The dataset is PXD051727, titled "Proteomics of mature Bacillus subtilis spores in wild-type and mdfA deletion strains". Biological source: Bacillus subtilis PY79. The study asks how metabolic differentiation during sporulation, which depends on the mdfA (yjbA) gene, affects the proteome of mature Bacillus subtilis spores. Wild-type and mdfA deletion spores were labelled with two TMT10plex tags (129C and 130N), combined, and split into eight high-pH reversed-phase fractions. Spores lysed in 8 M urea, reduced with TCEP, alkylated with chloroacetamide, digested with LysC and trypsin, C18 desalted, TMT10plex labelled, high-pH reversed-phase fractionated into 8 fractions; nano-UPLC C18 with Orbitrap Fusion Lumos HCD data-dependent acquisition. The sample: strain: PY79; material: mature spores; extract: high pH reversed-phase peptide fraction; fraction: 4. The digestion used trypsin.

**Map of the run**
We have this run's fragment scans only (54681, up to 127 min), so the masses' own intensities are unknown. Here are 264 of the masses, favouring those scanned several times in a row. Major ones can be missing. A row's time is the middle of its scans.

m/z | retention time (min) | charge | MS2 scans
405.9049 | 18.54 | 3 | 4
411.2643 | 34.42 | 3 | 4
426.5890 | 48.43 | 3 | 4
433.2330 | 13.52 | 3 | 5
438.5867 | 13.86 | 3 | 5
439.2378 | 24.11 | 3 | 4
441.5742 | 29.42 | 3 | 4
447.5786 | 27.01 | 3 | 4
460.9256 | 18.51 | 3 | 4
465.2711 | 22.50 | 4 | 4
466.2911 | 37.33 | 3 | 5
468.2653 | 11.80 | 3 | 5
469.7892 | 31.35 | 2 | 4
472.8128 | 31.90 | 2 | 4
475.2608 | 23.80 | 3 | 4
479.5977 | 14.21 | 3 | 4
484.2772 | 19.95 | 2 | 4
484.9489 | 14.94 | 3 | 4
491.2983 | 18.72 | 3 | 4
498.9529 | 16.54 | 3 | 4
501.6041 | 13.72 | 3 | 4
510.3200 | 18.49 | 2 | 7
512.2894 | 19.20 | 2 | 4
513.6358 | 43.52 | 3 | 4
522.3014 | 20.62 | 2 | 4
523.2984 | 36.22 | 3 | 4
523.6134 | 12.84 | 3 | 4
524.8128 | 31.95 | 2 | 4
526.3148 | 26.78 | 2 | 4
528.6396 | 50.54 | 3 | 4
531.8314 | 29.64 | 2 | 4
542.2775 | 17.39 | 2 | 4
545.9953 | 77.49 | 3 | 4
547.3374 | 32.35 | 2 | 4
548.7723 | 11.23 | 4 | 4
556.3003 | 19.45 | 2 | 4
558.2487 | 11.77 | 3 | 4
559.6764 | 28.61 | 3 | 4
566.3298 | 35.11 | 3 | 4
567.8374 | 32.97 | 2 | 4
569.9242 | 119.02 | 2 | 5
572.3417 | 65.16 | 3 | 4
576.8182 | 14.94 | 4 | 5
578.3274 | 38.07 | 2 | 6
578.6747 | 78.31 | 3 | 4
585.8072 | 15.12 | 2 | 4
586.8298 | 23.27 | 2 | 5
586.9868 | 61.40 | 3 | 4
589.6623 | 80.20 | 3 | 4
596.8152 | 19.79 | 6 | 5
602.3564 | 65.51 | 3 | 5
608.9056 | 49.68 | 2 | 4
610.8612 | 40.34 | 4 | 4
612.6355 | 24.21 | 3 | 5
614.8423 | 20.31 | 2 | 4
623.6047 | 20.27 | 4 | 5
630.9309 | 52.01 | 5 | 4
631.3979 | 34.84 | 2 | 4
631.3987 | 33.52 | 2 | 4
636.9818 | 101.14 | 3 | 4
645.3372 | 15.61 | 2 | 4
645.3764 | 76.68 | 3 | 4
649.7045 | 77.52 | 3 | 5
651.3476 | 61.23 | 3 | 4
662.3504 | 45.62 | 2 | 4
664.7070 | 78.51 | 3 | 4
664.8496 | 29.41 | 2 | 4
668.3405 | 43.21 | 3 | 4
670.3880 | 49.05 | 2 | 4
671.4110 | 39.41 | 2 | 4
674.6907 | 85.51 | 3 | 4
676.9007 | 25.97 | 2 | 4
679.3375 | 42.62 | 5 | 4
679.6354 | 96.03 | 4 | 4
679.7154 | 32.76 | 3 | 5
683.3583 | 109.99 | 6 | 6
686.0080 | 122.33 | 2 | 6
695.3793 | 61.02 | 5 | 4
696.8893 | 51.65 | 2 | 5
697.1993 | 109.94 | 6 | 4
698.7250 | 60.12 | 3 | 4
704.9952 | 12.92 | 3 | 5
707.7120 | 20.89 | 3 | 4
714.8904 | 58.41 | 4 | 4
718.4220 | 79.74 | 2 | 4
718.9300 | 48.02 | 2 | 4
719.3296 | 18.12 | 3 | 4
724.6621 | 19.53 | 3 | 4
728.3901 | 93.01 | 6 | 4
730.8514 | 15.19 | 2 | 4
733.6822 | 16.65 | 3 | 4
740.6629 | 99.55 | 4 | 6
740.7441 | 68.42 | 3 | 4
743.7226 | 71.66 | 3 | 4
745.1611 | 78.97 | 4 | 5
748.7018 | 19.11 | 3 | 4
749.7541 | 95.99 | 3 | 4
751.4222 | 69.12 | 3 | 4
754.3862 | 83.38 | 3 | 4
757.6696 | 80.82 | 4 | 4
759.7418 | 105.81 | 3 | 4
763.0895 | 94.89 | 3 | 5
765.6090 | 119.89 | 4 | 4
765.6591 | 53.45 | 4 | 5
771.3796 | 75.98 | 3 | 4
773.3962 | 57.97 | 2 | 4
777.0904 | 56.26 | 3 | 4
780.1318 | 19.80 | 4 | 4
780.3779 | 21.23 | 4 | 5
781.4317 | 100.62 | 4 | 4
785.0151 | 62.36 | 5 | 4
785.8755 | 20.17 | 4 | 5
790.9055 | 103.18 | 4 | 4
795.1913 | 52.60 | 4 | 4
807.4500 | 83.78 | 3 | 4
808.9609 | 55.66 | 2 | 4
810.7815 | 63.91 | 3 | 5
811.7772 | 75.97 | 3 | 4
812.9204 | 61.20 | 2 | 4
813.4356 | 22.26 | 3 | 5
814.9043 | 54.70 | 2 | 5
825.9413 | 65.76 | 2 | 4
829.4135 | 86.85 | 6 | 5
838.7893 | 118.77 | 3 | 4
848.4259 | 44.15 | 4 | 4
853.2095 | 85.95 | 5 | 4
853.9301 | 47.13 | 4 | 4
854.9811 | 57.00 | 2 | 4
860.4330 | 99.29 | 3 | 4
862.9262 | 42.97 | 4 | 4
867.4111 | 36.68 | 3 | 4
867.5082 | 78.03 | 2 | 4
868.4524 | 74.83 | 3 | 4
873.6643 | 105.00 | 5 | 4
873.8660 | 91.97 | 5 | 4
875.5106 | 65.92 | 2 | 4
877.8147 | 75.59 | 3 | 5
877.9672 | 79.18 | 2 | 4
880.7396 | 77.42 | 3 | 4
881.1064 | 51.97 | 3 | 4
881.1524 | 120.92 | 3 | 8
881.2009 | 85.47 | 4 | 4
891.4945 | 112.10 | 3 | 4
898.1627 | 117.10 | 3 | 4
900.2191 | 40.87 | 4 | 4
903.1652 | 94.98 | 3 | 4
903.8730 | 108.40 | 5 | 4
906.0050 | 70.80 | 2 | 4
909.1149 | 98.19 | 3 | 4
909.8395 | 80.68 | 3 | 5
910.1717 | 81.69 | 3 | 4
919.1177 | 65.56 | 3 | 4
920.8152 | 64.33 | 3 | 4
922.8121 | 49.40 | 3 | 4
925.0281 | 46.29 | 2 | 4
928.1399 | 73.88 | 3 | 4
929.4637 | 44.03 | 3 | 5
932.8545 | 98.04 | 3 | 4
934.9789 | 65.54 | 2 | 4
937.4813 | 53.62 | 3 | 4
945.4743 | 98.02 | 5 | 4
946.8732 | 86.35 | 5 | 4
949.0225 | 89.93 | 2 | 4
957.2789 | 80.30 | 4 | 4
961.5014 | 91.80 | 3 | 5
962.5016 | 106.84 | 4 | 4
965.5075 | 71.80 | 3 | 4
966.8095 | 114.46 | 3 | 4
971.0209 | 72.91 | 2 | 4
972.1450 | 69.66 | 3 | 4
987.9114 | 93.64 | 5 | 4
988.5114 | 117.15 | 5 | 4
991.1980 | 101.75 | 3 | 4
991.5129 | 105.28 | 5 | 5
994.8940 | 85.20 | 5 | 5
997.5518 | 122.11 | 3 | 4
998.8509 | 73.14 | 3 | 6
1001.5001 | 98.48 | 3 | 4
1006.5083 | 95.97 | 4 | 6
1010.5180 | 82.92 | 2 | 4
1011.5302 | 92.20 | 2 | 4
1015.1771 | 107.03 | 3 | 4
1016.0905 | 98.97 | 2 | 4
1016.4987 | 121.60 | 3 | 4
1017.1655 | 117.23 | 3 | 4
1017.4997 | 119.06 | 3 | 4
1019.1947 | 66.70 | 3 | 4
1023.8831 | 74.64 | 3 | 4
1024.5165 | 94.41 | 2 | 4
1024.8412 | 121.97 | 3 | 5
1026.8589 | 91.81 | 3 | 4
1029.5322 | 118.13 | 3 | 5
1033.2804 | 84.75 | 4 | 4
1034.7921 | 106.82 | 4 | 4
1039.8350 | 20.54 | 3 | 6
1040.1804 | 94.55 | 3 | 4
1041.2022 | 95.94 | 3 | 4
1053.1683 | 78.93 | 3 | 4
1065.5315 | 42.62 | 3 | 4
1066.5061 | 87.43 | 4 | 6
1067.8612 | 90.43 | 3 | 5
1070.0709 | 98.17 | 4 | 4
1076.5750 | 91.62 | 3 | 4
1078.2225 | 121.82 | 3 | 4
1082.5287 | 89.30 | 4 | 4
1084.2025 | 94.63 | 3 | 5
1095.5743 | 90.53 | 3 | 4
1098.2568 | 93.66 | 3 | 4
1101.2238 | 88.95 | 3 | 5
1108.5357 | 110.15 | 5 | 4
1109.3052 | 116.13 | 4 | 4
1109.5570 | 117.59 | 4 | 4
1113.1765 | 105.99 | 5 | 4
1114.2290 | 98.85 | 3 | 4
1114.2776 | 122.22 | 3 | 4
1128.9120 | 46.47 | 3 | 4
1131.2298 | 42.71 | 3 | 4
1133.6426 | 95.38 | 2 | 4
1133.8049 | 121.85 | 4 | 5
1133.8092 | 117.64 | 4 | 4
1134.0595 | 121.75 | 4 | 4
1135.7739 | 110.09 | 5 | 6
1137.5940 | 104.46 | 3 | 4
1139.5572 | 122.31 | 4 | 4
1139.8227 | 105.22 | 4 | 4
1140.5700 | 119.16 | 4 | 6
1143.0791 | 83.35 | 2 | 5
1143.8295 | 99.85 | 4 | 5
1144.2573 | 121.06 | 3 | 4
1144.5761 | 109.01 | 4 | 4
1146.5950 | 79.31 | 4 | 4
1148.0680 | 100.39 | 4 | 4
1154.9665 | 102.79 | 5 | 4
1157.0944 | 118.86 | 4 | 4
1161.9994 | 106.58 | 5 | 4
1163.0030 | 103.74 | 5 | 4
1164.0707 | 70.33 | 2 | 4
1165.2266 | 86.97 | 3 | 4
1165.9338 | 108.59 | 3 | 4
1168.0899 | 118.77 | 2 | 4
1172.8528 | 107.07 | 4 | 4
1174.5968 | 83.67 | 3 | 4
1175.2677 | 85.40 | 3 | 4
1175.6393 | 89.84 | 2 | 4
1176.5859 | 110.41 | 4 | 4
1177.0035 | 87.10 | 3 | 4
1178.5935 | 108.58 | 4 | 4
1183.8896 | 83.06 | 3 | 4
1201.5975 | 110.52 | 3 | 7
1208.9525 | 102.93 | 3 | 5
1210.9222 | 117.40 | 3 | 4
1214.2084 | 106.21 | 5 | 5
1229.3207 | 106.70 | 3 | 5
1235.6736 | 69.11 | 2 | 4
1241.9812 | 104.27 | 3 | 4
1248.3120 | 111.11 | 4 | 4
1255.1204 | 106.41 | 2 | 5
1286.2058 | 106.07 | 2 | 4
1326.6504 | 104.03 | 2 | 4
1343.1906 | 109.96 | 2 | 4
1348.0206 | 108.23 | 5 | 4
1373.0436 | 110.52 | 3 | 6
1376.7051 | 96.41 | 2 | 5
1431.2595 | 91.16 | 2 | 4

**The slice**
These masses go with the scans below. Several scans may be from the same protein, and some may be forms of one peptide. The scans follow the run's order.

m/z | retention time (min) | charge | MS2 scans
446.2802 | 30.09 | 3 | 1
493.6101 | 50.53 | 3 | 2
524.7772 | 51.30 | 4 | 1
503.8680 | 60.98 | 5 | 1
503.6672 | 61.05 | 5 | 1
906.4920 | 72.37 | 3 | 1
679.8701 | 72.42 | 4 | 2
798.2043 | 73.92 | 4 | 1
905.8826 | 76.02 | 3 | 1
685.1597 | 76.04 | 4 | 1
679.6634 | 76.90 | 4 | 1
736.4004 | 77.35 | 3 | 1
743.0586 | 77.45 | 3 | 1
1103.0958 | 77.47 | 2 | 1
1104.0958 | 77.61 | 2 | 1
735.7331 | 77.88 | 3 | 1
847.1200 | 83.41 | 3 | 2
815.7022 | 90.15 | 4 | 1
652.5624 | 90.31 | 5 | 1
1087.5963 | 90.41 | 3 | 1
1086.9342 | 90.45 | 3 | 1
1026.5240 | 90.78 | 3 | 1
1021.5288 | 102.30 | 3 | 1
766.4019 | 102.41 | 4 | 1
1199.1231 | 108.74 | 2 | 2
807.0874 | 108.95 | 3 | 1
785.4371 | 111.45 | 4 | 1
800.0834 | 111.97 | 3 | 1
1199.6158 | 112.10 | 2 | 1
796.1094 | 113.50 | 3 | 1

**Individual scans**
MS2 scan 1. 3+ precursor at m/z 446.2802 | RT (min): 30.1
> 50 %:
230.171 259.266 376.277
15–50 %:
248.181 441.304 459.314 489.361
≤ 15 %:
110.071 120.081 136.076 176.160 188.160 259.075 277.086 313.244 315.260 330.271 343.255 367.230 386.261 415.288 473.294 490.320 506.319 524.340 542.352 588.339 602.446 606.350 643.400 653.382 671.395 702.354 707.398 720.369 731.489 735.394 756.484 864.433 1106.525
Putative peptide: K[TMT6plex]TM[Oxidation]ELIK[TMT6plex]
How sure: 0.85
Competing matches: [TMT6plex]-KTM[Oxidation]ELIK[TMT6plex] 0.05
The peaks do not settle the modification site.
Protein: Putative aminopeptidase YhfE (yhfE, O07603)
Annotation for the leading candidate: 376.277 y1 | 489.361 y2 | 602.446 y3 | 731.489 y4 | 459.314 b2 | 606.350 b3 | 735.394 b4 | 441.304 b2-H2O | 542.352 b3-CH4SO | 588.339 b3-H2O | 671.395 b4-CH4SO | 330.271 a1 | 707.398 a4 | 230.171 cleaved tag

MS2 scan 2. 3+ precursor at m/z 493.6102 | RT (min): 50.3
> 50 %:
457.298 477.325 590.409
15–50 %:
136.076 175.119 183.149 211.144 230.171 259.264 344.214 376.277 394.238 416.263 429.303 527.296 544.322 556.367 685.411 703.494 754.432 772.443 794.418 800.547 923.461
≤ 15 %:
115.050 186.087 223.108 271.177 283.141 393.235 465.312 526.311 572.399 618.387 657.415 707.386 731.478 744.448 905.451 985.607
Putative peptide: [TMT6plex]-NIVESYQGALR
How sure: 0.99
Protein: 6-phosphogluconate dehydrogenase, NADP(+)-dependent, decarboxylating (gndA, P80859)
Annotation: 175.119 y1 | 416.263 y4 | 544.322 y5 | 707.386 y6 | 794.418 y7 | 923.461 y8 | 344.214 b1 | 457.298 b2 | 556.367 b3 | 685.411 b4 | 772.443 b5 | 271.177 y2-NH3 | 527.296 y5-NH3 | 905.451 y8-H2O | 754.432 b5-H2O | 429.303 a2 | 657.415 a4 | 744.448 a5 | 186.087 internal QG | 136.076 imm. Y | 230.171 cleaved tag

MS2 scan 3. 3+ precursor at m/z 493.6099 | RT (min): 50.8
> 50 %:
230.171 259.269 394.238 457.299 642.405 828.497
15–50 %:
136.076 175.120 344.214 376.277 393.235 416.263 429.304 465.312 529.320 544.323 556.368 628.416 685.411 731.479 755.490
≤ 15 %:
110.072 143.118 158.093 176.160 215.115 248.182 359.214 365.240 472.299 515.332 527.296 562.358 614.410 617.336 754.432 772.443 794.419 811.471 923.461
Same precursor as scan 2. Shared peaks include scan 2's b3, b4, b5, y1, y4, y5, y7 and y8.
Putative peptide: [TMT6plex]-NIVESYQGALR
How sure: 0.99
Protein: 6-phosphogluconate dehydrogenase, NADP(+)-dependent, decarboxylating (gndA, P80859)
Annotation: 175.120 y1 | 416.263 y4 | 544.323 y5 | 794.419 y7 | 923.461 y8 | 344.214 b1 | 457.299 b2 | 556.368 b3 | 685.411 b4 | 772.443 b5 | 158.093 y1-NH3 | 527.296 y5-NH3 | 754.432 b5-H2O | 429.304 a2 | 136.076 imm. Y | 230.171 cleaved tag
Probable second peptide in the scan: [TMT6plex]-ELGLLGR, 2+, precursor 493.81. Ions: 472.299 b2 | 515.332 y5 | 529.320 b3 | 628.416 y6 | 642.405 b4 | 755.490 b5

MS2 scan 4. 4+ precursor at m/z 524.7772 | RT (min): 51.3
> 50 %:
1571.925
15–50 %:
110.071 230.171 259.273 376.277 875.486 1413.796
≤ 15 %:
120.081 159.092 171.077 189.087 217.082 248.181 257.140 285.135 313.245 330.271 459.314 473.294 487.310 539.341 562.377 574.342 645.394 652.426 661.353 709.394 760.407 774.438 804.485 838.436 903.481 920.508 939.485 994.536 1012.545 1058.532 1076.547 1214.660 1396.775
Putative peptide: TDK[TMT6plex]EGIFHTEWM[Oxidation]K[TMT6plex]
How sure: 0.85
Competing matches: TDK[TMT6plex]EGIFHTEW[Oxidation]MK[TMT6plex] 0.15
The peaks do not settle the modification site.
Protein: 6-phosphogluconate dehydrogenase, NADP(+)-dependent, decarboxylating (gndA, P80859)
Annotation for the leading candidate: 376.277 y1 | 709.394 y3 | 838.436 y4 | 939.485 y5 | 1076.547 y6 | 217.082 b2 | 574.342 b3 | 760.407 b5 | 459.314 y2-CH4SO | 645.394 y3-CH4SO | 774.438 y4-CH4SO | 875.486 y5-CH4SO | 1012.545 y6-CH4SO | 1058.532 y6-H2O | 189.087 a2 | 110.071 imm. H | 120.081 imm. F | 159.092 imm. W | 230.171 cleaved tag

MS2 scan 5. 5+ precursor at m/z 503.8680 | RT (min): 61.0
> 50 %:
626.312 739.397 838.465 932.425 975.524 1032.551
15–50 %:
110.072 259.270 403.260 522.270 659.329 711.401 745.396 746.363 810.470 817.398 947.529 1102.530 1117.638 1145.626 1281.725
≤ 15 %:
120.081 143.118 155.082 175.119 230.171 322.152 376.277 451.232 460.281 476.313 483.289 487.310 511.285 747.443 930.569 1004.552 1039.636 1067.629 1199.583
Putative peptide: [TMT6plex]-SGHDIVHGLIGPGIDASHAFER at M+1
How sure: 0.99
Protein: Putative aminopeptidase YhfE (yhfE, O07603)
Annotation: 175.119 y1 | 451.232 y3 | 522.270 y4 | 659.329 y5 | 746.363 y6 | 817.398 y7 | 932.425 y8 | 1102.530 y10 | 1199.583 y11 | 511.285 b3 | 626.312 b4 | 739.397 b5 | 838.465 b6 | 975.524 b7 | 1032.551 b8 | 1145.626 b9 | 483.289 a3 | 711.401 a5 | 810.470 a6 | 947.529 a7 | 1004.552 a8 | 1117.638 a9 | 155.082 internal GP | 110.072 imm. H | 120.081 imm. F | 230.171 cleaved tag

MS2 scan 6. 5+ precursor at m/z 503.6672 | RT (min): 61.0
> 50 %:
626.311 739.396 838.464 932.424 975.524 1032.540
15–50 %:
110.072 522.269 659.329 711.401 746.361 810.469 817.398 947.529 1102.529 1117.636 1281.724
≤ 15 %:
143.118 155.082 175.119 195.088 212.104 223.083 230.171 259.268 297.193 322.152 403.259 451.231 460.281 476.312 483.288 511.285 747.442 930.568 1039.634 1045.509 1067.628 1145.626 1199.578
Putative peptide: [TMT6plex]-SGHDIVHGLIGPGIDASHAFER
How sure: 0.99
Protein: Putative aminopeptidase YhfE (yhfE, O07603)
Annotation: 175.119 y1 | 451.231 y3 | 522.269 y4 | 659.329 y5 | 746.361 y6 | 817.398 y7 | 932.424 y8 | 1045.509 y9 | 1102.529 y10 | 1199.578 y11 | 511.285 b3 | 626.311 b4 | 739.396 b5 | 838.464 b6 | 975.524 b7 | 1032.540 b8 | 1145.626 b9 | 483.288 a3 | 711.401 a5 | 810.469 a6 | 947.529 a7 | 1117.636 a9 | 155.082 internal GP | 195.088 internal GH | 212.104 internal GPG | 110.072 imm. H | 230.171 cleaved tag

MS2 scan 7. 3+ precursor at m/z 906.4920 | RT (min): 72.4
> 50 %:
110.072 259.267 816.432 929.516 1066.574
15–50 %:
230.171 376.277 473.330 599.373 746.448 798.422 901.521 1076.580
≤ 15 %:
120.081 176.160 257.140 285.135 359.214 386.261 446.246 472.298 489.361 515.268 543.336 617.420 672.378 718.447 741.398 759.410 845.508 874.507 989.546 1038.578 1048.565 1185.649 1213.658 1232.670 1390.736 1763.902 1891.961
Putative peptide: [TMT6plex]-ELAESGIHFIGTGVSGGEEGALK[TMT6plex] at M+1
How sure: 0.99
Protein: 6-phosphogluconate dehydrogenase, NADP(+)-dependent, decarboxylating (gndA, P80859)
Annotation: 376.277 y1 | 489.361 y2 | 617.420 y4 | 989.546 y8 | 1076.580 y9 | 1232.670 y11 | 1390.736 y13 | 359.214 b1 | 472.298 b2 | 543.336 b3 | 672.378 b4 | 759.410 b5 | 816.432 b6 | 929.516 b7 | 1066.574 b8 | 741.398 b5-H2O | 798.422 b6-H2O | 1048.565 b8-H2O | 901.521 a7 | 1038.578 a8 | 257.140 internal HF-CO | 285.135 internal HF | 110.072 imm. H | 120.081 imm. F | 230.171 cleaved tag

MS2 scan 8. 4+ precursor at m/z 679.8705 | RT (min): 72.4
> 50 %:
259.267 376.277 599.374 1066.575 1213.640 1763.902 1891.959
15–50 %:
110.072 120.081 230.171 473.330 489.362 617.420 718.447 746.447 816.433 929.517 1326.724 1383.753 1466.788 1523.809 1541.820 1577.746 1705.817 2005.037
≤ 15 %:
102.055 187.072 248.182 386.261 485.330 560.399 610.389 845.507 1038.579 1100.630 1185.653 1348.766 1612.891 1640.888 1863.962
Putative peptide: [TMT6plex]-ELAESGIHFIGTGVSGGEEGALK[TMT6plex]
How sure: 0.99
Protein: 6-phosphogluconate dehydrogenase, NADP(+)-dependent, decarboxylating (gndA, P80859)
Annotation: 376.277 y1 | 489.362 y2 | 560.399 y3 | 617.420 y4 | 816.433 b6 | 929.517 b7 | 1066.575 b8 | 1213.640 b9 | 1326.724 b10 | 1383.753 b11 | 1541.820 b13 | 1640.888 b14 | 1466.788 b12-H2O | 1523.809 b13-H2O | 1038.579 a8 | 1185.653 a9 | 1612.891 a14 | 187.072 internal GE | 102.055 imm. E | 110.072 imm. H | 120.081 imm. F | 230.171 cleaved tag

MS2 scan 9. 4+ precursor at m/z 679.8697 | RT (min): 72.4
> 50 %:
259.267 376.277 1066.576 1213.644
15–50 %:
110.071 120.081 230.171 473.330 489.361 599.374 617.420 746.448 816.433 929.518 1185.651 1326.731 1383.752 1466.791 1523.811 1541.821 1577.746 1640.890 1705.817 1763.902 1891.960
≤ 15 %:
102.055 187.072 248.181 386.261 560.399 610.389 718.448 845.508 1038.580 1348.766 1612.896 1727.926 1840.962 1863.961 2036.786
Same precursor as scan 8 and at about the same time. The peaks in common include scan 8's b10, b11, b13, b14, y1, y2, y3 and y4.
Putative peptide: [TMT6plex]-ELAESGIHFIGTGVSGGEEGALK[TMT6plex]
How sure: 0.99
Protein: 6-phosphogluconate dehydrogenase, NADP(+)-dependent, decarboxylating (gndA, P80859)
Annotation: 376.277 y1 | 489.361 y2 | 560.399 y3 | 617.420 y4 | 816.433 b6 | 929.518 b7 | 1066.576 b8 | 1213.644 b9 | 1326.731 b10 | 1383.752 b11 | 1541.821 b13 | 1640.890 b14 | 1727.926 b15 | 1466.791 b12-H2O | 1523.811 b13-H2O | 1038.580 a8 | 1185.651 a9 | 1612.896 a14 | 187.072 internal GE | 102.055 imm. E | 110.071 imm. H | 120.081 imm. F | 230.171 cleaved tag

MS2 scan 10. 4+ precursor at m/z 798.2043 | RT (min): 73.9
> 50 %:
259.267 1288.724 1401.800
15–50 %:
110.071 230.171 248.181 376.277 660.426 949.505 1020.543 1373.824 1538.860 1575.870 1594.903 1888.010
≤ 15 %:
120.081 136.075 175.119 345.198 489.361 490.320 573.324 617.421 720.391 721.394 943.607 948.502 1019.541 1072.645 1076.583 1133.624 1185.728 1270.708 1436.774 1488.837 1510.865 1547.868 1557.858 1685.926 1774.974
Putative peptide: [TMT6plex]-N[Deamidated]K[TMT6plex]ELAESGIHFIGTGVSGGEEGALK[TMT6plex] at M+1
How sure: 0.90
Protein: 6-phosphogluconate dehydrogenase, NADP(+)-dependent, decarboxylating (gndA, P80859)
Annotation: 376.277 y1 | 489.361 y2 | 617.421 y4 | 1076.583 y9 | 345.198 b1 | 1288.724 b8 | 1401.800 b9 | 1538.860 b10 | 1685.926 b11 | 1270.708 b8-H2O | 1510.865 a10 | 110.071 imm. H | 120.081 imm. F | 230.171 cleaved tag

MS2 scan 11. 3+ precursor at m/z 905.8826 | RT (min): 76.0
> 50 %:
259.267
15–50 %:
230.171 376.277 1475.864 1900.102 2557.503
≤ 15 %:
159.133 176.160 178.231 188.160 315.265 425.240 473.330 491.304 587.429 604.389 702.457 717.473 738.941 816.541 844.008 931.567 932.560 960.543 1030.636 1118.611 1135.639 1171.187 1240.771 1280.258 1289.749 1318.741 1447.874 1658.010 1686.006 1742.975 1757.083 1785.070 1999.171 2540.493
Putative peptide: [TMT6plex]-K[TMT6plex]DEETGK[TMT6plex]PLVDVILDK[TMT6plex]
How sure: 0.99
Protein: 6-phosphogluconate dehydrogenase, NADP(+)-dependent, decarboxylating (gndA, P80859)
Annotation: 376.277 y1 | 491.304 y2 | 604.389 y3 | 717.473 y4 | 816.541 y5 | 931.567 y6 | 1030.636 y7 | 1240.771 y9 | 587.429 b1 | 702.457 b2 | 960.543 b4 | 1118.611 b6 | 1475.864 b7 | 1686.006 b9 | 1785.070 b10 | 1900.102 b11 | 1999.171 b12 | 1447.874 a7 | 1658.010 a9 | 1757.083 a10 | 425.240 internal PLVD | 230.171 cleaved tag

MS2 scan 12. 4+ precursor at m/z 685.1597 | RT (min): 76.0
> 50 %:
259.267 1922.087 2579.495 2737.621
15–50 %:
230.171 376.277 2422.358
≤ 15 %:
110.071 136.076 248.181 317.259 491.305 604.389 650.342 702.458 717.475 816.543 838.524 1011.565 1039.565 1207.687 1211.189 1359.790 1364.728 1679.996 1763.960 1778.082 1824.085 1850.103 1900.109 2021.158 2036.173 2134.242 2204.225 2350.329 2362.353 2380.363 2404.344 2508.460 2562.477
Putative peptide: [TMT6plex]-K[TMT6plex]DEETGK[TMT6plex]PLVDVILDK[TMT6plex] with a sodium ion in place of a proton (+21.982 Da); the site is not settled
How sure: 0.40
Protein: 6-phosphogluconate dehydrogenase, NADP(+)-dependent, decarboxylating (gndA, P80859), if the peptide is right
Annotation: 376.277 y1 | 491.305 y2 | 604.389 y3 | 717.475 y4 | 816.543 y5 | 1778.082 y12 | 2036.173 y14 | 702.458 b2 | 1922.087 b11 | 2021.158 b12 | 2134.242 b13 | 2362.353 b15 | 2737.621 precursor | 230.171 cleaved tag

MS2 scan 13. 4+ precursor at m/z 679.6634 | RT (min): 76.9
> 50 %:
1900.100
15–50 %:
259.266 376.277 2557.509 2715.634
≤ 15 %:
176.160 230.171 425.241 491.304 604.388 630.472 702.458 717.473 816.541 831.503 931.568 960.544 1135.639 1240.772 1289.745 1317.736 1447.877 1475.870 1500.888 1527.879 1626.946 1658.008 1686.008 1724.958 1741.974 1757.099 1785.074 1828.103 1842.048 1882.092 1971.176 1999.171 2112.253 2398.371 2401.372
Same neutral mass as scan 11, in a different charge state. The peaks in common include scan 11's b12, y1, y2, y3, y4, y5, y6 and y9.
Putative peptide: [TMT6plex]-K[TMT6plex]DEETGK[TMT6plex]PLVDVILDK[TMT6plex]
How sure: 0.99
Protein: 6-phosphogluconate dehydrogenase, NADP(+)-dependent, decarboxylating (gndA, P80859)
Annotation: 376.277 y1 | 491.304 y2 | 604.388 y3 | 717.473 y4 | 816.541 y5 | 931.568 y6 | 1240.772 y9 | 702.458 b2 | 831.503 b3 | 960.544 b4 | 1475.870 b7 | 1686.008 b9 | 1785.074 b10 | 1900.100 b11 | 1999.171 b12 | 2112.253 b13 | 1882.092 b11-H2O | 1447.877 a7 | 1658.008 a9 | 1971.176 a12 | 2715.634 precursor | 425.241 internal PLVD | 230.171 cleaved tag

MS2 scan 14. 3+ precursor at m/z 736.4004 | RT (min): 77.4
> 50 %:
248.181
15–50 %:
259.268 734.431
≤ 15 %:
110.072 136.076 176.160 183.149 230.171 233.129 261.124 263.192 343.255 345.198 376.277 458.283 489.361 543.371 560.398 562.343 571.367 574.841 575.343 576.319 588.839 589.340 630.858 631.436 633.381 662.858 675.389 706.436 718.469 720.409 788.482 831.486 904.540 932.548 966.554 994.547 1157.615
Putative peptide: [TMT6plex]-LDIYPYYGSDASAAIK[TMT6plex] at M+2
How sure: 0.99
Protein: Putative aminopeptidase YhfE (yhfE, O07603)
Annotation: 376.277 y1 | 489.361 y2 | 560.398 y3 | 631.436 y4 | 718.469 y5 | 904.540 y7 | 343.255 b1 | 458.283 b2 | 571.367 b3 | 734.431 b4 | 831.486 b5 | 994.547 b6 | 1157.615 b7 | 543.371 a3 | 706.436 a4 | 966.554 a6 | 136.076 imm. Y | 230.171 cleaved tag

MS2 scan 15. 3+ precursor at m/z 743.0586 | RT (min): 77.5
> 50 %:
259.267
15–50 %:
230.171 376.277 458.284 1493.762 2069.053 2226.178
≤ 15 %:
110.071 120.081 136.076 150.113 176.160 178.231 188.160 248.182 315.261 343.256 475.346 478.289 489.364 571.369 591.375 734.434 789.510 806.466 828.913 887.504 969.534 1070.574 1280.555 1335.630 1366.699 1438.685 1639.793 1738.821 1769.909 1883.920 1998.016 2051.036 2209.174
Putative peptide: [TMT6plex]-LDIYPYYGSDASAAIK[TMT6plex], carrying a sodium ion in place of a proton (+21.982 Da) at an undetermined site
How sure: 0.90
Protein: Putative aminopeptidase YhfE (yhfE, O07603)
Annotation: 376.277 y1 | 489.364 y2 | 789.510 y6 | 1070.574 y9 | 1493.762 y12 | 828.913 y13++ | 1769.909 y14 | 343.256 b1 | 458.284 b2 | 571.369 b3 | 734.434 b4 | 1438.685 b10 | 1738.821 b14 | 1639.793 y13-NH3 | 315.261 a1 | 136.076 imm. Y | 230.171 cleaved tag

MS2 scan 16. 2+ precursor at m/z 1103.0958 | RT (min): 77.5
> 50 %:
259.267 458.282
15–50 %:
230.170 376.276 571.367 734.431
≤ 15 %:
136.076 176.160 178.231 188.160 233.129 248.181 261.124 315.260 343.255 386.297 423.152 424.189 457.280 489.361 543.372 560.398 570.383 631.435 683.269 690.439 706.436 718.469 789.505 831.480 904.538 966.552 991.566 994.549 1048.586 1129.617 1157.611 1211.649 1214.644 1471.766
Relative to scan 15, the neutral mass is about 21.98 Da lighter. Recurring here: that scan's b1, b2, b3, b4, y1, y2 and y6. Shifted by that mass: scan 15's y9 to 1048.586, y12 to 1471.766.
Putative peptide: [TMT6plex]-LDIYPYYGSDASAAIK[TMT6plex]
How sure: 0.99
Protein: Putative aminopeptidase YhfE (yhfE, O07603)
Annotation: 376.276 y1 | 489.361 y2 | 560.398 y3 | 631.435 y4 | 718.469 y5 | 789.505 y6 | 904.538 y7 | 991.566 y8 | 1048.586 y9 | 1211.649 y10 | 1471.766 y12 | 343.255 b1 | 458.282 b2 | 571.367 b3 | 734.431 b4 | 831.480 b5 | 994.549 b6 | 1157.611 b7 | 315.260 a1 | 543.372 a3 | 706.436 a4 | 966.552 a6 | 1129.617 a7 | 233.129 internal YP-CO | 261.124 internal YP | 423.152 internal YGSD | 424.189 internal YPY | 683.269 internal PYYGSD | 136.076 imm. Y | 230.170 cleaved tag

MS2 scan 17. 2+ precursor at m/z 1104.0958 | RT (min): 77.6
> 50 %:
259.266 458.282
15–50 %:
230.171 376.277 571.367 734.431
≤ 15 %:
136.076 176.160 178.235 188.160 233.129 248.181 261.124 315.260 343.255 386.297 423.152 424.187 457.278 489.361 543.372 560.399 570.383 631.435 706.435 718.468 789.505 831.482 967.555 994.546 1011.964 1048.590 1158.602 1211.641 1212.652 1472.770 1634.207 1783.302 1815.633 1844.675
Putative peptide: [TMT6plex]-LDIYPYYGSDASAAIK[TMT6plex] at M+2
How sure: 0.99
Protein: Putative aminopeptidase YhfE (yhfE, O07603)
Annotation: 376.277 y1 | 489.361 y2 | 560.399 y3 | 631.435 y4 | 718.468 y5 | 789.505 y6 | 1048.590 y9 | 1211.641 y10 | 343.255 b1 | 458.282 b2 | 571.367 b3 | 734.431 b4 | 831.482 b5 | 994.546 b6 | 315.260 a1 | 543.372 a3 | 706.435 a4 | 233.129 internal YP-CO | 261.124 internal YP | 423.152 internal YGSD | 424.187 internal YPY | 136.076 imm. Y | 230.171 cleaved tag | 1212.652 y10 isotope

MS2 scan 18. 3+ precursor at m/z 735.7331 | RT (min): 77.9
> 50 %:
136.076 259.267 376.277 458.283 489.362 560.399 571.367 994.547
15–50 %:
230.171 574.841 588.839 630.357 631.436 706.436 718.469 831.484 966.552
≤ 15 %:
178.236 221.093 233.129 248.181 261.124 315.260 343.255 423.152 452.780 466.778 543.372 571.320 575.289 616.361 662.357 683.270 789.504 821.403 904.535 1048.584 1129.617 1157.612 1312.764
Same neutral mass as scan 16, in a different charge state and at about the same time. The peaks in common include that scan's y1, y2, y3, y4, y5, y6, y7 and y9.
Putative peptide: [TMT6plex]-LDIYPYYGSDASAAIK[TMT6plex]
How sure: 0.99
Protein: Putative aminopeptidase YhfE (yhfE, O07603)
Annotation: 376.277 y1 | 489.362 y2 | 560.399 y3 | 631.436 y4 | 718.469 y5 | 789.504 y6 | 904.535 y7 | 1048.584 y9 | 343.255 b1 | 458.283 b2 | 571.367 b3 | 831.484 b5 | 994.547 b6 | 1157.612 b7 | 315.260 a1 | 543.372 a3 | 966.552 a6 | 1129.617 a7 | 221.093 internal YG | 233.129 internal YP-CO | 261.124 internal YP | 423.152 internal YGSD | 683.270 internal PYYGSD | 136.076 imm. Y | 230.171 cleaved tag

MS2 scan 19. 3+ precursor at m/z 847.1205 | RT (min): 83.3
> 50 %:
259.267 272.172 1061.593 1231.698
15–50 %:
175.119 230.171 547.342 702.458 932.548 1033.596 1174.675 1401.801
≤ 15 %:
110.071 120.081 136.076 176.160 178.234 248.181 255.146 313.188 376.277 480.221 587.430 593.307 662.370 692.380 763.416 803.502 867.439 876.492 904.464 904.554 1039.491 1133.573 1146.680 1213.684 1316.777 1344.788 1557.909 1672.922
Putative peptide: [TMT6plex]-K[TMT6plex]DTEELGIGVGDFVSFDPR
How sure: 0.99
Protein: Putative aminopeptidase YhfE (yhfE, O07603)
Annotation: 175.119 y1 | 272.172 y2 | 867.439 y7 | 1039.491 y9 | 587.430 b1 | 702.458 b2 | 803.502 b3 | 932.548 b4 | 1061.593 b5 | 1174.675 b6 | 1231.698 b7 | 1344.788 b8 | 1401.801 b9 | 1672.922 b12 | 255.146 y2-NH3 | 1213.684 b7-H2O | 904.554 a4 | 1033.596 a5 | 1146.680 a6 | 120.081 imm. F | 230.171 cleaved tag

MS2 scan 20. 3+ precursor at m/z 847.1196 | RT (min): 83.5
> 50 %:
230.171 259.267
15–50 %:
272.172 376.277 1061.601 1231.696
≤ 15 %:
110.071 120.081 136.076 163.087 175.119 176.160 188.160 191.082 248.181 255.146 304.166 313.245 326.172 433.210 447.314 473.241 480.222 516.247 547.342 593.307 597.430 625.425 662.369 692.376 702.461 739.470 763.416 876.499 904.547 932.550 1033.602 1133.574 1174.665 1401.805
The same precursor as scan 19 and at about the same time. The peaks in common include scan 19's b2, b4, b5, b6, b7, b9, y1 and y2.
Putative peptide: [TMT6plex]-K[TMT6plex]DTEELGIGVGDFVSFDPR
How sure: 0.90
Protein: Putative aminopeptidase YhfE (yhfE, O07603)
Annotation: 175.119 y1 | 272.172 y2 | 702.461 b2 | 932.550 b4 | 1061.601 b5 | 1174.665 b6 | 1231.696 b7 | 1401.805 b9 | 255.146 y2-NH3 | 1033.602 a5 | 120.081 imm. F | 230.171 cleaved tag

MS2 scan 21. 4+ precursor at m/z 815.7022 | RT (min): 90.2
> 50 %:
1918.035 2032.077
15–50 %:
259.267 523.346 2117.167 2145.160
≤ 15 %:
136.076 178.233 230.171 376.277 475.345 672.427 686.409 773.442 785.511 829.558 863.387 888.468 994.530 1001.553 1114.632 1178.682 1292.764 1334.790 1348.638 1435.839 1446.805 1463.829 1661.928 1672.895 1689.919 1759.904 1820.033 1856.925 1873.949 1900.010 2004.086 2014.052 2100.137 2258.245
Putative peptide: [TMT6plex]-IK[TMT6plex]EAYDREPELDNLLLDSYFK[TMT6plex] at M+1
How sure: 0.98
Protein: 6-phosphogluconate dehydrogenase, NADP(+)-dependent, decarboxylating (gndA, P80859)
Annotation: 376.277 y1 | 523.346 y2 | 686.409 y3 | 773.442 y4 | 888.468 y5 | 1001.553 y6 | 1114.632 y7 | 829.558 b3 | 1178.682 b6 | 1334.790 b7 | 1463.829 b8 | 1689.919 b10 | 1918.035 b12 | 2032.077 b13 | 2145.160 b14 | 2258.245 b15 | 1446.805 b8-NH3 | 1672.895 b10-NH3 | 1900.010 b12-H2O | 2014.052 b13-H2O | 1435.839 a8 | 1661.928 a10 | 2004.086 a13 | 2117.167 a14 | 136.076 imm. Y | 230.171 cleaved tag

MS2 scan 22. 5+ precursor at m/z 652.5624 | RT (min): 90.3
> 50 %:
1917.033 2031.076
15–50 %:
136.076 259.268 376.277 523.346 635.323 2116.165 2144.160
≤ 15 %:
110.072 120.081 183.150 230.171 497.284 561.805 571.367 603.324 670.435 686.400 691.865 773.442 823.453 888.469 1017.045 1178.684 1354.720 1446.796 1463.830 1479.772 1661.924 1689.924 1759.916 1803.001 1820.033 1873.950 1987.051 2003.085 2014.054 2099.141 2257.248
Putative peptide: [TMT6plex]-IK[TMT6plex]EAYDREPELDNLLLDSYFK[TMT6plex]
How sure: 0.90
Protein: 6-phosphogluconate dehydrogenase, NADP(+)-dependent, decarboxylating (gndA, P80859)
Annotation: 376.277 y1 | 523.346 y2 | 773.442 y4 | 888.469 y5 | 1178.684 b6 | 1463.830 b8 | 1689.924 b10 | 1803.001 b11 | 1446.796 b8-NH3 | 2014.054 b13-H2O | 1661.924 a10 | 120.081 imm. F | 136.076 imm. Y | 230.171 cleaved tag

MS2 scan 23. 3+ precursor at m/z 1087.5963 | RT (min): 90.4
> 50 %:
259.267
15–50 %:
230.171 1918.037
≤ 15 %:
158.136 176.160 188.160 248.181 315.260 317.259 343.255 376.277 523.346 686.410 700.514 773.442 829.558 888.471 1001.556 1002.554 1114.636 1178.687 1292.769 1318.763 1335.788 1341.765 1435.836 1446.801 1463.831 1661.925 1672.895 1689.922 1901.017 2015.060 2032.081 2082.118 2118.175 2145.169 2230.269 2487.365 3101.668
Putative peptide: [TMT6plex]-IK[TMT6plex]EAYDREPELDNLLLDSYFK[TMT6plex] at M+2
How sure: 0.98
Protein: 6-phosphogluconate dehydrogenase, NADP(+)-dependent, decarboxylating (gndA, P80859)
Annotation: 376.277 y1 | 523.346 y2 | 686.410 y3 | 773.442 y4 | 888.471 y5 | 1001.556 y6 | 1114.636 y7 | 1341.765 y9 | 343.255 b1 | 700.514 b2 | 829.558 b3 | 1178.687 b6 | 1463.831 b8 | 1689.922 b10 | 1918.037 b12 | 2032.081 b13 | 2145.169 b14 | 1446.801 b8-NH3 | 1672.895 b10-NH3 | 1901.017 b12-NH3 | 2015.060 b13-NH3 | 315.260 a1 | 1435.836 a8 | 1661.925 a10 | 230.171 cleaved tag | 1002.554 y6 isotope

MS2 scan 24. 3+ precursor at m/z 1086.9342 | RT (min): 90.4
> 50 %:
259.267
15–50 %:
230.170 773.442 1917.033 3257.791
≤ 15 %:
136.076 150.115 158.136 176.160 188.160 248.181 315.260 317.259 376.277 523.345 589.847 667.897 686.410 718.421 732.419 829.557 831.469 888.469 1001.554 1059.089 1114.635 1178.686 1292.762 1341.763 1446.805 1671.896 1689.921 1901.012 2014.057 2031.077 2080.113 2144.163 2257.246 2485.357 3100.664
Same neutral mass as scan 22, at another charge and at about the same time. The peaks in common include scan 22's b6, b10, y1, y2, y4 and y5.
Putative peptide: [TMT6plex]-IK[TMT6plex]EAYDREPELDNLLLDSYFK[TMT6plex]
How sure: 0.99
Protein: 6-phosphogluconate dehydrogenase, NADP(+)-dependent, decarboxylating (gndA, P80859)
Annotation: 376.277 y1 | 523.345 y2 | 686.410 y3 | 773.442 y4 | 888.469 y5 | 1001.554 y6 | 1114.635 y7 | 1341.763 y9 | 829.557 b3 | 1178.686 b6 | 589.847 b6++ | 667.897 b7++ | 732.419 b8++ | 1689.921 b10 | 1446.805 b8-NH3 | 1901.012 b12-NH3 | 2014.057 b13-H2O | 315.260 a1 | 136.076 imm. Y | 230.170 cleaved tag

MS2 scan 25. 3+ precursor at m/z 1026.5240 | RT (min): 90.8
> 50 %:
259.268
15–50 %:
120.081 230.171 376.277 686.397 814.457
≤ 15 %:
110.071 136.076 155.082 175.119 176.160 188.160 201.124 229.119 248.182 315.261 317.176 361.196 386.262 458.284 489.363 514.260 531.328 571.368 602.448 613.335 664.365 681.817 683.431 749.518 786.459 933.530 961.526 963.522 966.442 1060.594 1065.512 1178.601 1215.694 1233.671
Putative peptide: [TMT6plex]-M[Oxidation]VHNGIEYGDM[Oxidation]QLISESYFILK[TMT6plex]
How sure: 0.90
Protein: 6-phosphogluconate dehydrogenase, NADP(+)-dependent, decarboxylating (gndA, P80859)
Annotation: 376.277 y1 | 489.363 y2 | 602.448 y3 | 749.518 y4 | 1215.694 y8 | 613.335 b3 | 110.071 imm. H | 120.081 imm. F | 136.076 imm. Y | 230.171 cleaved tag

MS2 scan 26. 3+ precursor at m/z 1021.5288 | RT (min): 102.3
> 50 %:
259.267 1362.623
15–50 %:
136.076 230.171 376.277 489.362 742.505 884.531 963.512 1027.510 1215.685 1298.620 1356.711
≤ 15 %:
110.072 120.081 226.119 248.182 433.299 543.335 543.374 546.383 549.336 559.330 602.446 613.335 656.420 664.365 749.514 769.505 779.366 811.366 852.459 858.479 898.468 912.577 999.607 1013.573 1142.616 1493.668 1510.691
Relative to scan 25, the neutral mass is about 14.99 Da lighter. Shared peaks include that scan's b3, y1, y2, y3, y4 and y8.
Putative peptide: [TMT6plex]-M[Oxidation]VHN[Deamidated]GIEYGDMQLISESYFILK[TMT6plex]
How sure: 0.95
Protein: 6-phosphogluconate dehydrogenase, NADP(+)-dependent, decarboxylating (gndA, P80859)
Annotation: 376.277 y1 | 489.362 y2 | 602.446 y3 | 749.514 y4 | 912.577 y5 | 999.607 y6 | 1215.685 y8 | 613.335 b3 | 898.468 b6 | 1027.510 b7 | 1362.623 b10 | 1493.668 b11 | 811.366 b12++ | 549.336 b3-CH4SO | 664.365 b4-CH4SO | 963.512 b7-CH4SO | 1298.620 b10-CH4SO | 110.072 imm. H | 120.081 imm. F | 136.076 imm. Y | 230.171 cleaved tag

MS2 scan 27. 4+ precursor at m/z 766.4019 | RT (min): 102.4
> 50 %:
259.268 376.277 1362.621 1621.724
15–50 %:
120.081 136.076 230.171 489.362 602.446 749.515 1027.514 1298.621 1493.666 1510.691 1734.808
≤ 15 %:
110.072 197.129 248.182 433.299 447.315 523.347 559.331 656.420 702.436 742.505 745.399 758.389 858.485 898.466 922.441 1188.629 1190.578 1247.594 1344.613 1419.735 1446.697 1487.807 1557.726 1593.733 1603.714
Same neutral mass as scan 26, at another charge and at about the same time. Recurring here: scan 26's b6, b7, b10, b11, y1, y2, y3 and y4.
Putative peptide: [TMT6plex]-M[Oxidation]VHN[Deamidated]GIEYGDMQLISESYFILK[TMT6plex]
How sure: 0.85
Protein: 6-phosphogluconate dehydrogenase, NADP(+)-dependent, decarboxylating (gndA, P80859)
Annotation: 376.277 y1 | 489.362 y2 | 602.446 y3 | 749.515 y4 | 898.466 b6 | 1027.514 b7 | 1190.578 b8 | 1247.594 b9 | 1362.621 b10 | 1493.666 b11 | 1621.724 b12 | 1734.808 b13 | 1298.621 b10-CH4SO | 1344.613 b10-H2O | 1557.726 b12-CH4SO | 1603.714 b12-H2O | 1593.733 a12 | 110.072 imm. H | 120.081 imm. F | 136.076 imm. Y | 230.171 cleaved tag

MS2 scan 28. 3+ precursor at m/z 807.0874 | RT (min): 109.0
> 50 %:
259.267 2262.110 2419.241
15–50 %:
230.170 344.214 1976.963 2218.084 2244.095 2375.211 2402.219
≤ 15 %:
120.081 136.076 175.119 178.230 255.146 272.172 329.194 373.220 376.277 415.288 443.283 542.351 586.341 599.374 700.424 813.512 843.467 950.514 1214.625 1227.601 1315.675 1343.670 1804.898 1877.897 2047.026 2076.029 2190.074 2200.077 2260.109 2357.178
Putative peptide: [TMT6plex]-NVVGTYSIEEFVQSLETPR with a sodium ion in place of a proton (+21.982 Da); the site is not settled
How sure: 0.90
Protein: 6-phosphogluconate dehydrogenase, NADP(+)-dependent, decarboxylating (gndA, P80859)
Annotation: 175.119 y1 | 272.172 y2 | 373.220 y3 | 1227.601 y10 | 1877.897 y16 | 1976.963 y17 | 2076.029 y18 | 344.214 b1 | 443.283 b2 | 542.351 b3 | 599.374 b4 | 700.424 b5 | 950.514 b7 | 1343.670 b10 | 1804.898 b14 | 2047.026 b16 | 255.146 y2-NH3 | 415.288 a2 | 1315.675 a10 | 2419.241 precursor | 120.081 imm. F | 136.076 imm. Y | 230.170 cleaved tag

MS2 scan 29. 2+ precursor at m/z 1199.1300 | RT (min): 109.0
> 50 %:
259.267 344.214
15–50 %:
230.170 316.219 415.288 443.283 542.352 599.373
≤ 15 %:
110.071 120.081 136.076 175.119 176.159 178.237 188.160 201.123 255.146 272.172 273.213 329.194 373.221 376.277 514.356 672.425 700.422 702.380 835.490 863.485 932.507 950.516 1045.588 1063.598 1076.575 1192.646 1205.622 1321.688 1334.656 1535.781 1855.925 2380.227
Relative to scan 28, the neutral mass is about 21.99 Da lighter. Recurring here: scan 28's b2, b3, b4, b5, b7, y1, y2 and y3. Moved by the same mass: that scan's b10 to 1321.688, y10 to 1205.622, y16 to 1855.925.
Putative peptide: [TMT6plex]-NVVGTYSIEEFVQSLETPR
How sure: 0.99
Protein: 6-phosphogluconate dehydrogenase, NADP(+)-dependent, decarboxylating (gndA, P80859)
Annotation: 175.119 y1 | 272.172 y2 | 373.221 y3 | 702.380 y6 | 1076.575 y9 | 1205.622 y10 | 1334.656 y11 | 1855.925 y16 | 344.214 b1 | 443.283 b2 | 542.352 b3 | 599.373 b4 | 700.422 b5 | 863.485 b6 | 950.516 b7 | 1063.598 b8 | 1192.646 b9 | 1321.688 b10 | 255.146 y2-NH3 | 932.507 b7-H2O | 1045.588 b8-H2O | 316.219 a1 | 415.288 a2 | 514.356 a3 | 672.425 a5 | 835.490 a6 | 201.123 internal SI | 120.081 imm. F | 136.076 imm. Y | 230.170 cleaved tag

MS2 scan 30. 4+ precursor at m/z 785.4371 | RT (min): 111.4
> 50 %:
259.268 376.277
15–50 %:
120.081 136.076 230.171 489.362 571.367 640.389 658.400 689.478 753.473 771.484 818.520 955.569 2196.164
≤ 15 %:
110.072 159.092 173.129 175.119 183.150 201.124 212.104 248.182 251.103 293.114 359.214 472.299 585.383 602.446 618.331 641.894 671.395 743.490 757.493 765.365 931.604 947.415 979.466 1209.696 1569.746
Putative peptide: [TMT6plex]-ELVSIPSPTGNTYEVIN[Deamidated]YIESLLK[TMT6plex]
How sure: 0.85
Protein: Putative aminopeptidase YhfE (yhfE, O07603)
Annotation: 376.277 y1 | 489.362 y2 | 602.446 y3 | 689.478 y4 | 818.520 y5 | 931.604 y6 | 1209.696 y8 | 359.214 b1 | 472.299 b2 | 571.367 b3 | 658.400 b4 | 771.484 b5 | 955.569 b7 | 640.389 b4-H2O | 753.473 b5-H2O | 743.490 a5 | 173.129 internal SI-CO | 201.124 internal SI | 293.114 internal YE | 136.076 imm. Y | 230.171 cleaved tag

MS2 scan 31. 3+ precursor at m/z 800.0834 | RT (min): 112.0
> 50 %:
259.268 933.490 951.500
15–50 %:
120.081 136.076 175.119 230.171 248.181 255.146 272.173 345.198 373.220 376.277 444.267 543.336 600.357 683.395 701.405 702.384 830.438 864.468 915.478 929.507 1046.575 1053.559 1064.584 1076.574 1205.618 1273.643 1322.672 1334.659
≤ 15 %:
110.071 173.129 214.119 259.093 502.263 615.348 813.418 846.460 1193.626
Against scan 29, this peptide measures about 0.98 Da heavier. Recurring here: scan 29's y1, y2, y3, y6, y9, y10 and y11. Moved by the same mass: scan 29's b1 to 345.198, b2 to 444.267, b3 to 543.336, b4 to 600.357, b5 to 701.405.
Putative peptide: [TMT6plex]-N[Deamidated]VVGTYSIEEFVQSLETPR
How sure: 0.99
Protein: 6-phosphogluconate dehydrogenase, NADP(+)-dependent, decarboxylating (gndA, P80859)
Annotation: 175.119 y1 | 272.173 y2 | 373.220 y3 | 502.263 y4 | 615.348 y5 | 702.384 y6 | 830.438 y7 | 929.507 y8 | 1076.574 y9 | 1205.618 y10 | 1334.659 y11 | 345.198 b1 | 444.267 b2 | 543.336 b3 | 600.357 b4 | 701.405 b5 | 864.468 b6 | 951.500 b7 | 1064.584 b8 | 1193.626 b9 | 1322.672 b10 | 255.146 y2-NH3 | 813.418 y7-NH3 | 683.395 b5-H2O | 846.460 b6-H2O | 933.490 b7-H2O | 1046.575 b8-H2O | 259.093 internal EE | 120.081 imm. F | 136.076 imm. Y | 230.171 cleaved tag

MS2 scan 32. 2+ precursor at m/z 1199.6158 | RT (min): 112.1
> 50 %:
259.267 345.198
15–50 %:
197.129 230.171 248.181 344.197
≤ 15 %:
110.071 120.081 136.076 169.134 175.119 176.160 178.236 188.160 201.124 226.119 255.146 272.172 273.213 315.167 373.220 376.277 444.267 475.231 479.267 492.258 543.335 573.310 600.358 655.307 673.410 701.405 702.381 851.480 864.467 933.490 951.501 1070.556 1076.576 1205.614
The same neutral mass as scan 31, at another charge and at about the same time. Recurring here: scan 31's b6, b7, y1, y2, y3, y6, y9 and y10.
Putative peptide: [TMT6plex]-N[Deamidated]VVGTYSIEEFVQSLETPR
How sure: 0.99
Protein: 6-phosphogluconate dehydrogenase, NADP(+)-dependent, decarboxylating (gndA, P80859)
Annotation: 175.119 y1 | 272.172 y2 | 373.220 y3 | 702.381 y6 | 1076.576 y9 | 1205.614 y10 | 345.198 b1 | 444.267 b2 | 543.335 b3 | 600.358 b4 | 701.405 b5 | 864.467 b6 | 951.501 b7 | 255.146 y2-NH3 | 933.490 b7-H2O | 673.410 a5 | 315.167 internal VQS | 120.081 imm. F | 136.076 imm. Y | 230.171 cleaved tag

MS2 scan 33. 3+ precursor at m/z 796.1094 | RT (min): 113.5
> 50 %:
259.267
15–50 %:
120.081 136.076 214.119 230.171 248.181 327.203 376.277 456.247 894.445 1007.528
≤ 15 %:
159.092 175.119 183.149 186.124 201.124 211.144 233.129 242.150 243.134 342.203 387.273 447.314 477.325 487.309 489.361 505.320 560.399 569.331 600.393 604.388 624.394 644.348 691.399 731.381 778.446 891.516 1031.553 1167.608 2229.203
Putative peptide: [TMT6plex]-GELDSYLIEITADIFTK[TMT6plex]
How sure: 0.99
Protein: 6-phosphogluconate dehydrogenase, NADP(+)-dependent, decarboxylating (gndA, P80859)
Annotation: 376.277 y1 | 477.325 y2 | 624.394 y3 | 644.348 b4 | 731.381 b5 | 894.445 b6 | 1007.528 b7 | 120.081 imm. F | 136.076 imm. Y | 230.171 cleaved tag

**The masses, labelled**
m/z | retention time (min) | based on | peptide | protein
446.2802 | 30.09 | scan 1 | K[TMT6plex]TM[Oxidation]ELIK[TMT6plex] (site uncertain) | yhfE
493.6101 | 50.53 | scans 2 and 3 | [TMT6plex]-NIVESYQGALR | gndA
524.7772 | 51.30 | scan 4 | TDK[TMT6plex]EGIFHTEWM[Oxidation]K[TMT6plex] (site uncertain) | gndA
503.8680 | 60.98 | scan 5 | [TMT6plex]-SGHDIVHGLIGPGIDASHAFER at M+1 | yhfE
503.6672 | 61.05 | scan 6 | [TMT6plex]-SGHDIVHGLIGPGIDASHAFER | yhfE
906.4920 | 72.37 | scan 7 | [TMT6plex]-ELAESGIHFIGTGVSGGEEGALK[TMT6plex] at M+1 | gndA
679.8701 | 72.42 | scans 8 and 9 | [TMT6plex]-ELAESGIHFIGTGVSGGEEGALK[TMT6plex] | gndA
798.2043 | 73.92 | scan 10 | [TMT6plex]-N[Deamidated]K[TMT6plex]ELAESGIHFIGTGVSGGEEGALK[TMT6plex] at M+1 | gndA
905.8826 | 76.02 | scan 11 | [TMT6plex]-K[TMT6plex]DEETGK[TMT6plex]PLVDVILDK[TMT6plex] | gndA
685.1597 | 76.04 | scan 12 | [TMT6plex]-K[TMT6plex]DEETGK[TMT6plex]PLVDVILDK[TMT6plex] plus a sodium ion in place of a proton (+21.982 Da), site not determined (only a guess) | gndA, if the peptide is right
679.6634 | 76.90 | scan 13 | [TMT6plex]-K[TMT6plex]DEETGK[TMT6plex]PLVDVILDK[TMT6plex] | gndA
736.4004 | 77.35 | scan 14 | [TMT6plex]-LDIYPYYGSDASAAIK[TMT6plex] at M+2 | yhfE
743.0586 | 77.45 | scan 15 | [TMT6plex]-LDIYPYYGSDASAAIK[TMT6plex] and a sodium ion in place of a proton (+21.982 Da), position not fixed by the fragments | yhfE
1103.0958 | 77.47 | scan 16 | [TMT6plex]-LDIYPYYGSDASAAIK[TMT6plex] | yhfE
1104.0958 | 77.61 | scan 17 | [TMT6plex]-LDIYPYYGSDASAAIK[TMT6plex] at M+2 | yhfE
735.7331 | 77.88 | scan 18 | [TMT6plex]-LDIYPYYGSDASAAIK[TMT6plex] | yhfE
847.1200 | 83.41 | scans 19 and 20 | [TMT6plex]-K[TMT6plex]DTEELGIGVGDFVSFDPR | yhfE
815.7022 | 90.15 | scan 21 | [TMT6plex]-IK[TMT6plex]EAYDREPELDNLLLDSYFK[TMT6plex] at M+1 | gndA
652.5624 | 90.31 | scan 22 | [TMT6plex]-IK[TMT6plex]EAYDREPELDNLLLDSYFK[TMT6plex] | gndA
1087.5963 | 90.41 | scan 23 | [TMT6plex]-IK[TMT6plex]EAYDREPELDNLLLDSYFK[TMT6plex] at M+2 | gndA
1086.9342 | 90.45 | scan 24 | [TMT6plex]-IK[TMT6plex]EAYDREPELDNLLLDSYFK[TMT6plex] | gndA
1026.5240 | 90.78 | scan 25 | [TMT6plex]-M[Oxidation]VHNGIEYGDM[Oxidation]QLISESYFILK[TMT6plex] | gndA
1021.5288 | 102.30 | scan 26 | [TMT6plex]-M[Oxidation]VHN[Deamidated]GIEYGDMQLISESYFILK[TMT6plex] | gndA
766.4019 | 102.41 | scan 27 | [TMT6plex]-M[Oxidation]VHN[Deamidated]GIEYGDMQLISESYFILK[TMT6plex] | gndA
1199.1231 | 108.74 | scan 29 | [TMT6plex]-NVVGTYSIEEFVQSLETPR | gndA
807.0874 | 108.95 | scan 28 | [TMT6plex]-NVVGTYSIEEFVQSLETPR with a sodium ion in place of a proton (+21.982 Da) (unlocalised) | gndA
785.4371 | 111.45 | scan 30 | [TMT6plex]-ELVSIPSPTGNTYEVIN[Deamidated]YIESLLK[TMT6plex] | yhfE
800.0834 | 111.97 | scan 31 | [TMT6plex]-N[Deamidated]VVGTYSIEEFVQSLETPR | gndA
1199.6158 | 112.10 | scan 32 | [TMT6plex]-N[Deamidated]VVGTYSIEEFVQSLETPR | gndA
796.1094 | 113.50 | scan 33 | [TMT6plex]-GELDSYLIEITADIFTK[TMT6plex] | gndA

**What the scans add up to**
- Scans 1, 5, 6, 14, 15, 16, 17, 18, 19, 20 and 30: 5 peptides of Putative aminopeptidase YhfE (yhfE, O07603). These scans cover residues 6-36, 152-170 and 287-324 of its 346 residues.
- Scans 2, 3, 4, 7, 8, 9, 10, 11, 13, 21, 22, 23, 24, 25, 26, 27, 28, 29, 31, 32 and 33: 9 peptides of 6-phosphogluconate dehydrogenase, NADP(+)-dependent, decarboxylating (gndA, P80859). These scans cover residues 50-68, 112-136, 183-204, 224-256, 375-406 and 457-469 of its 469 residues. Scan 12 may belong here too.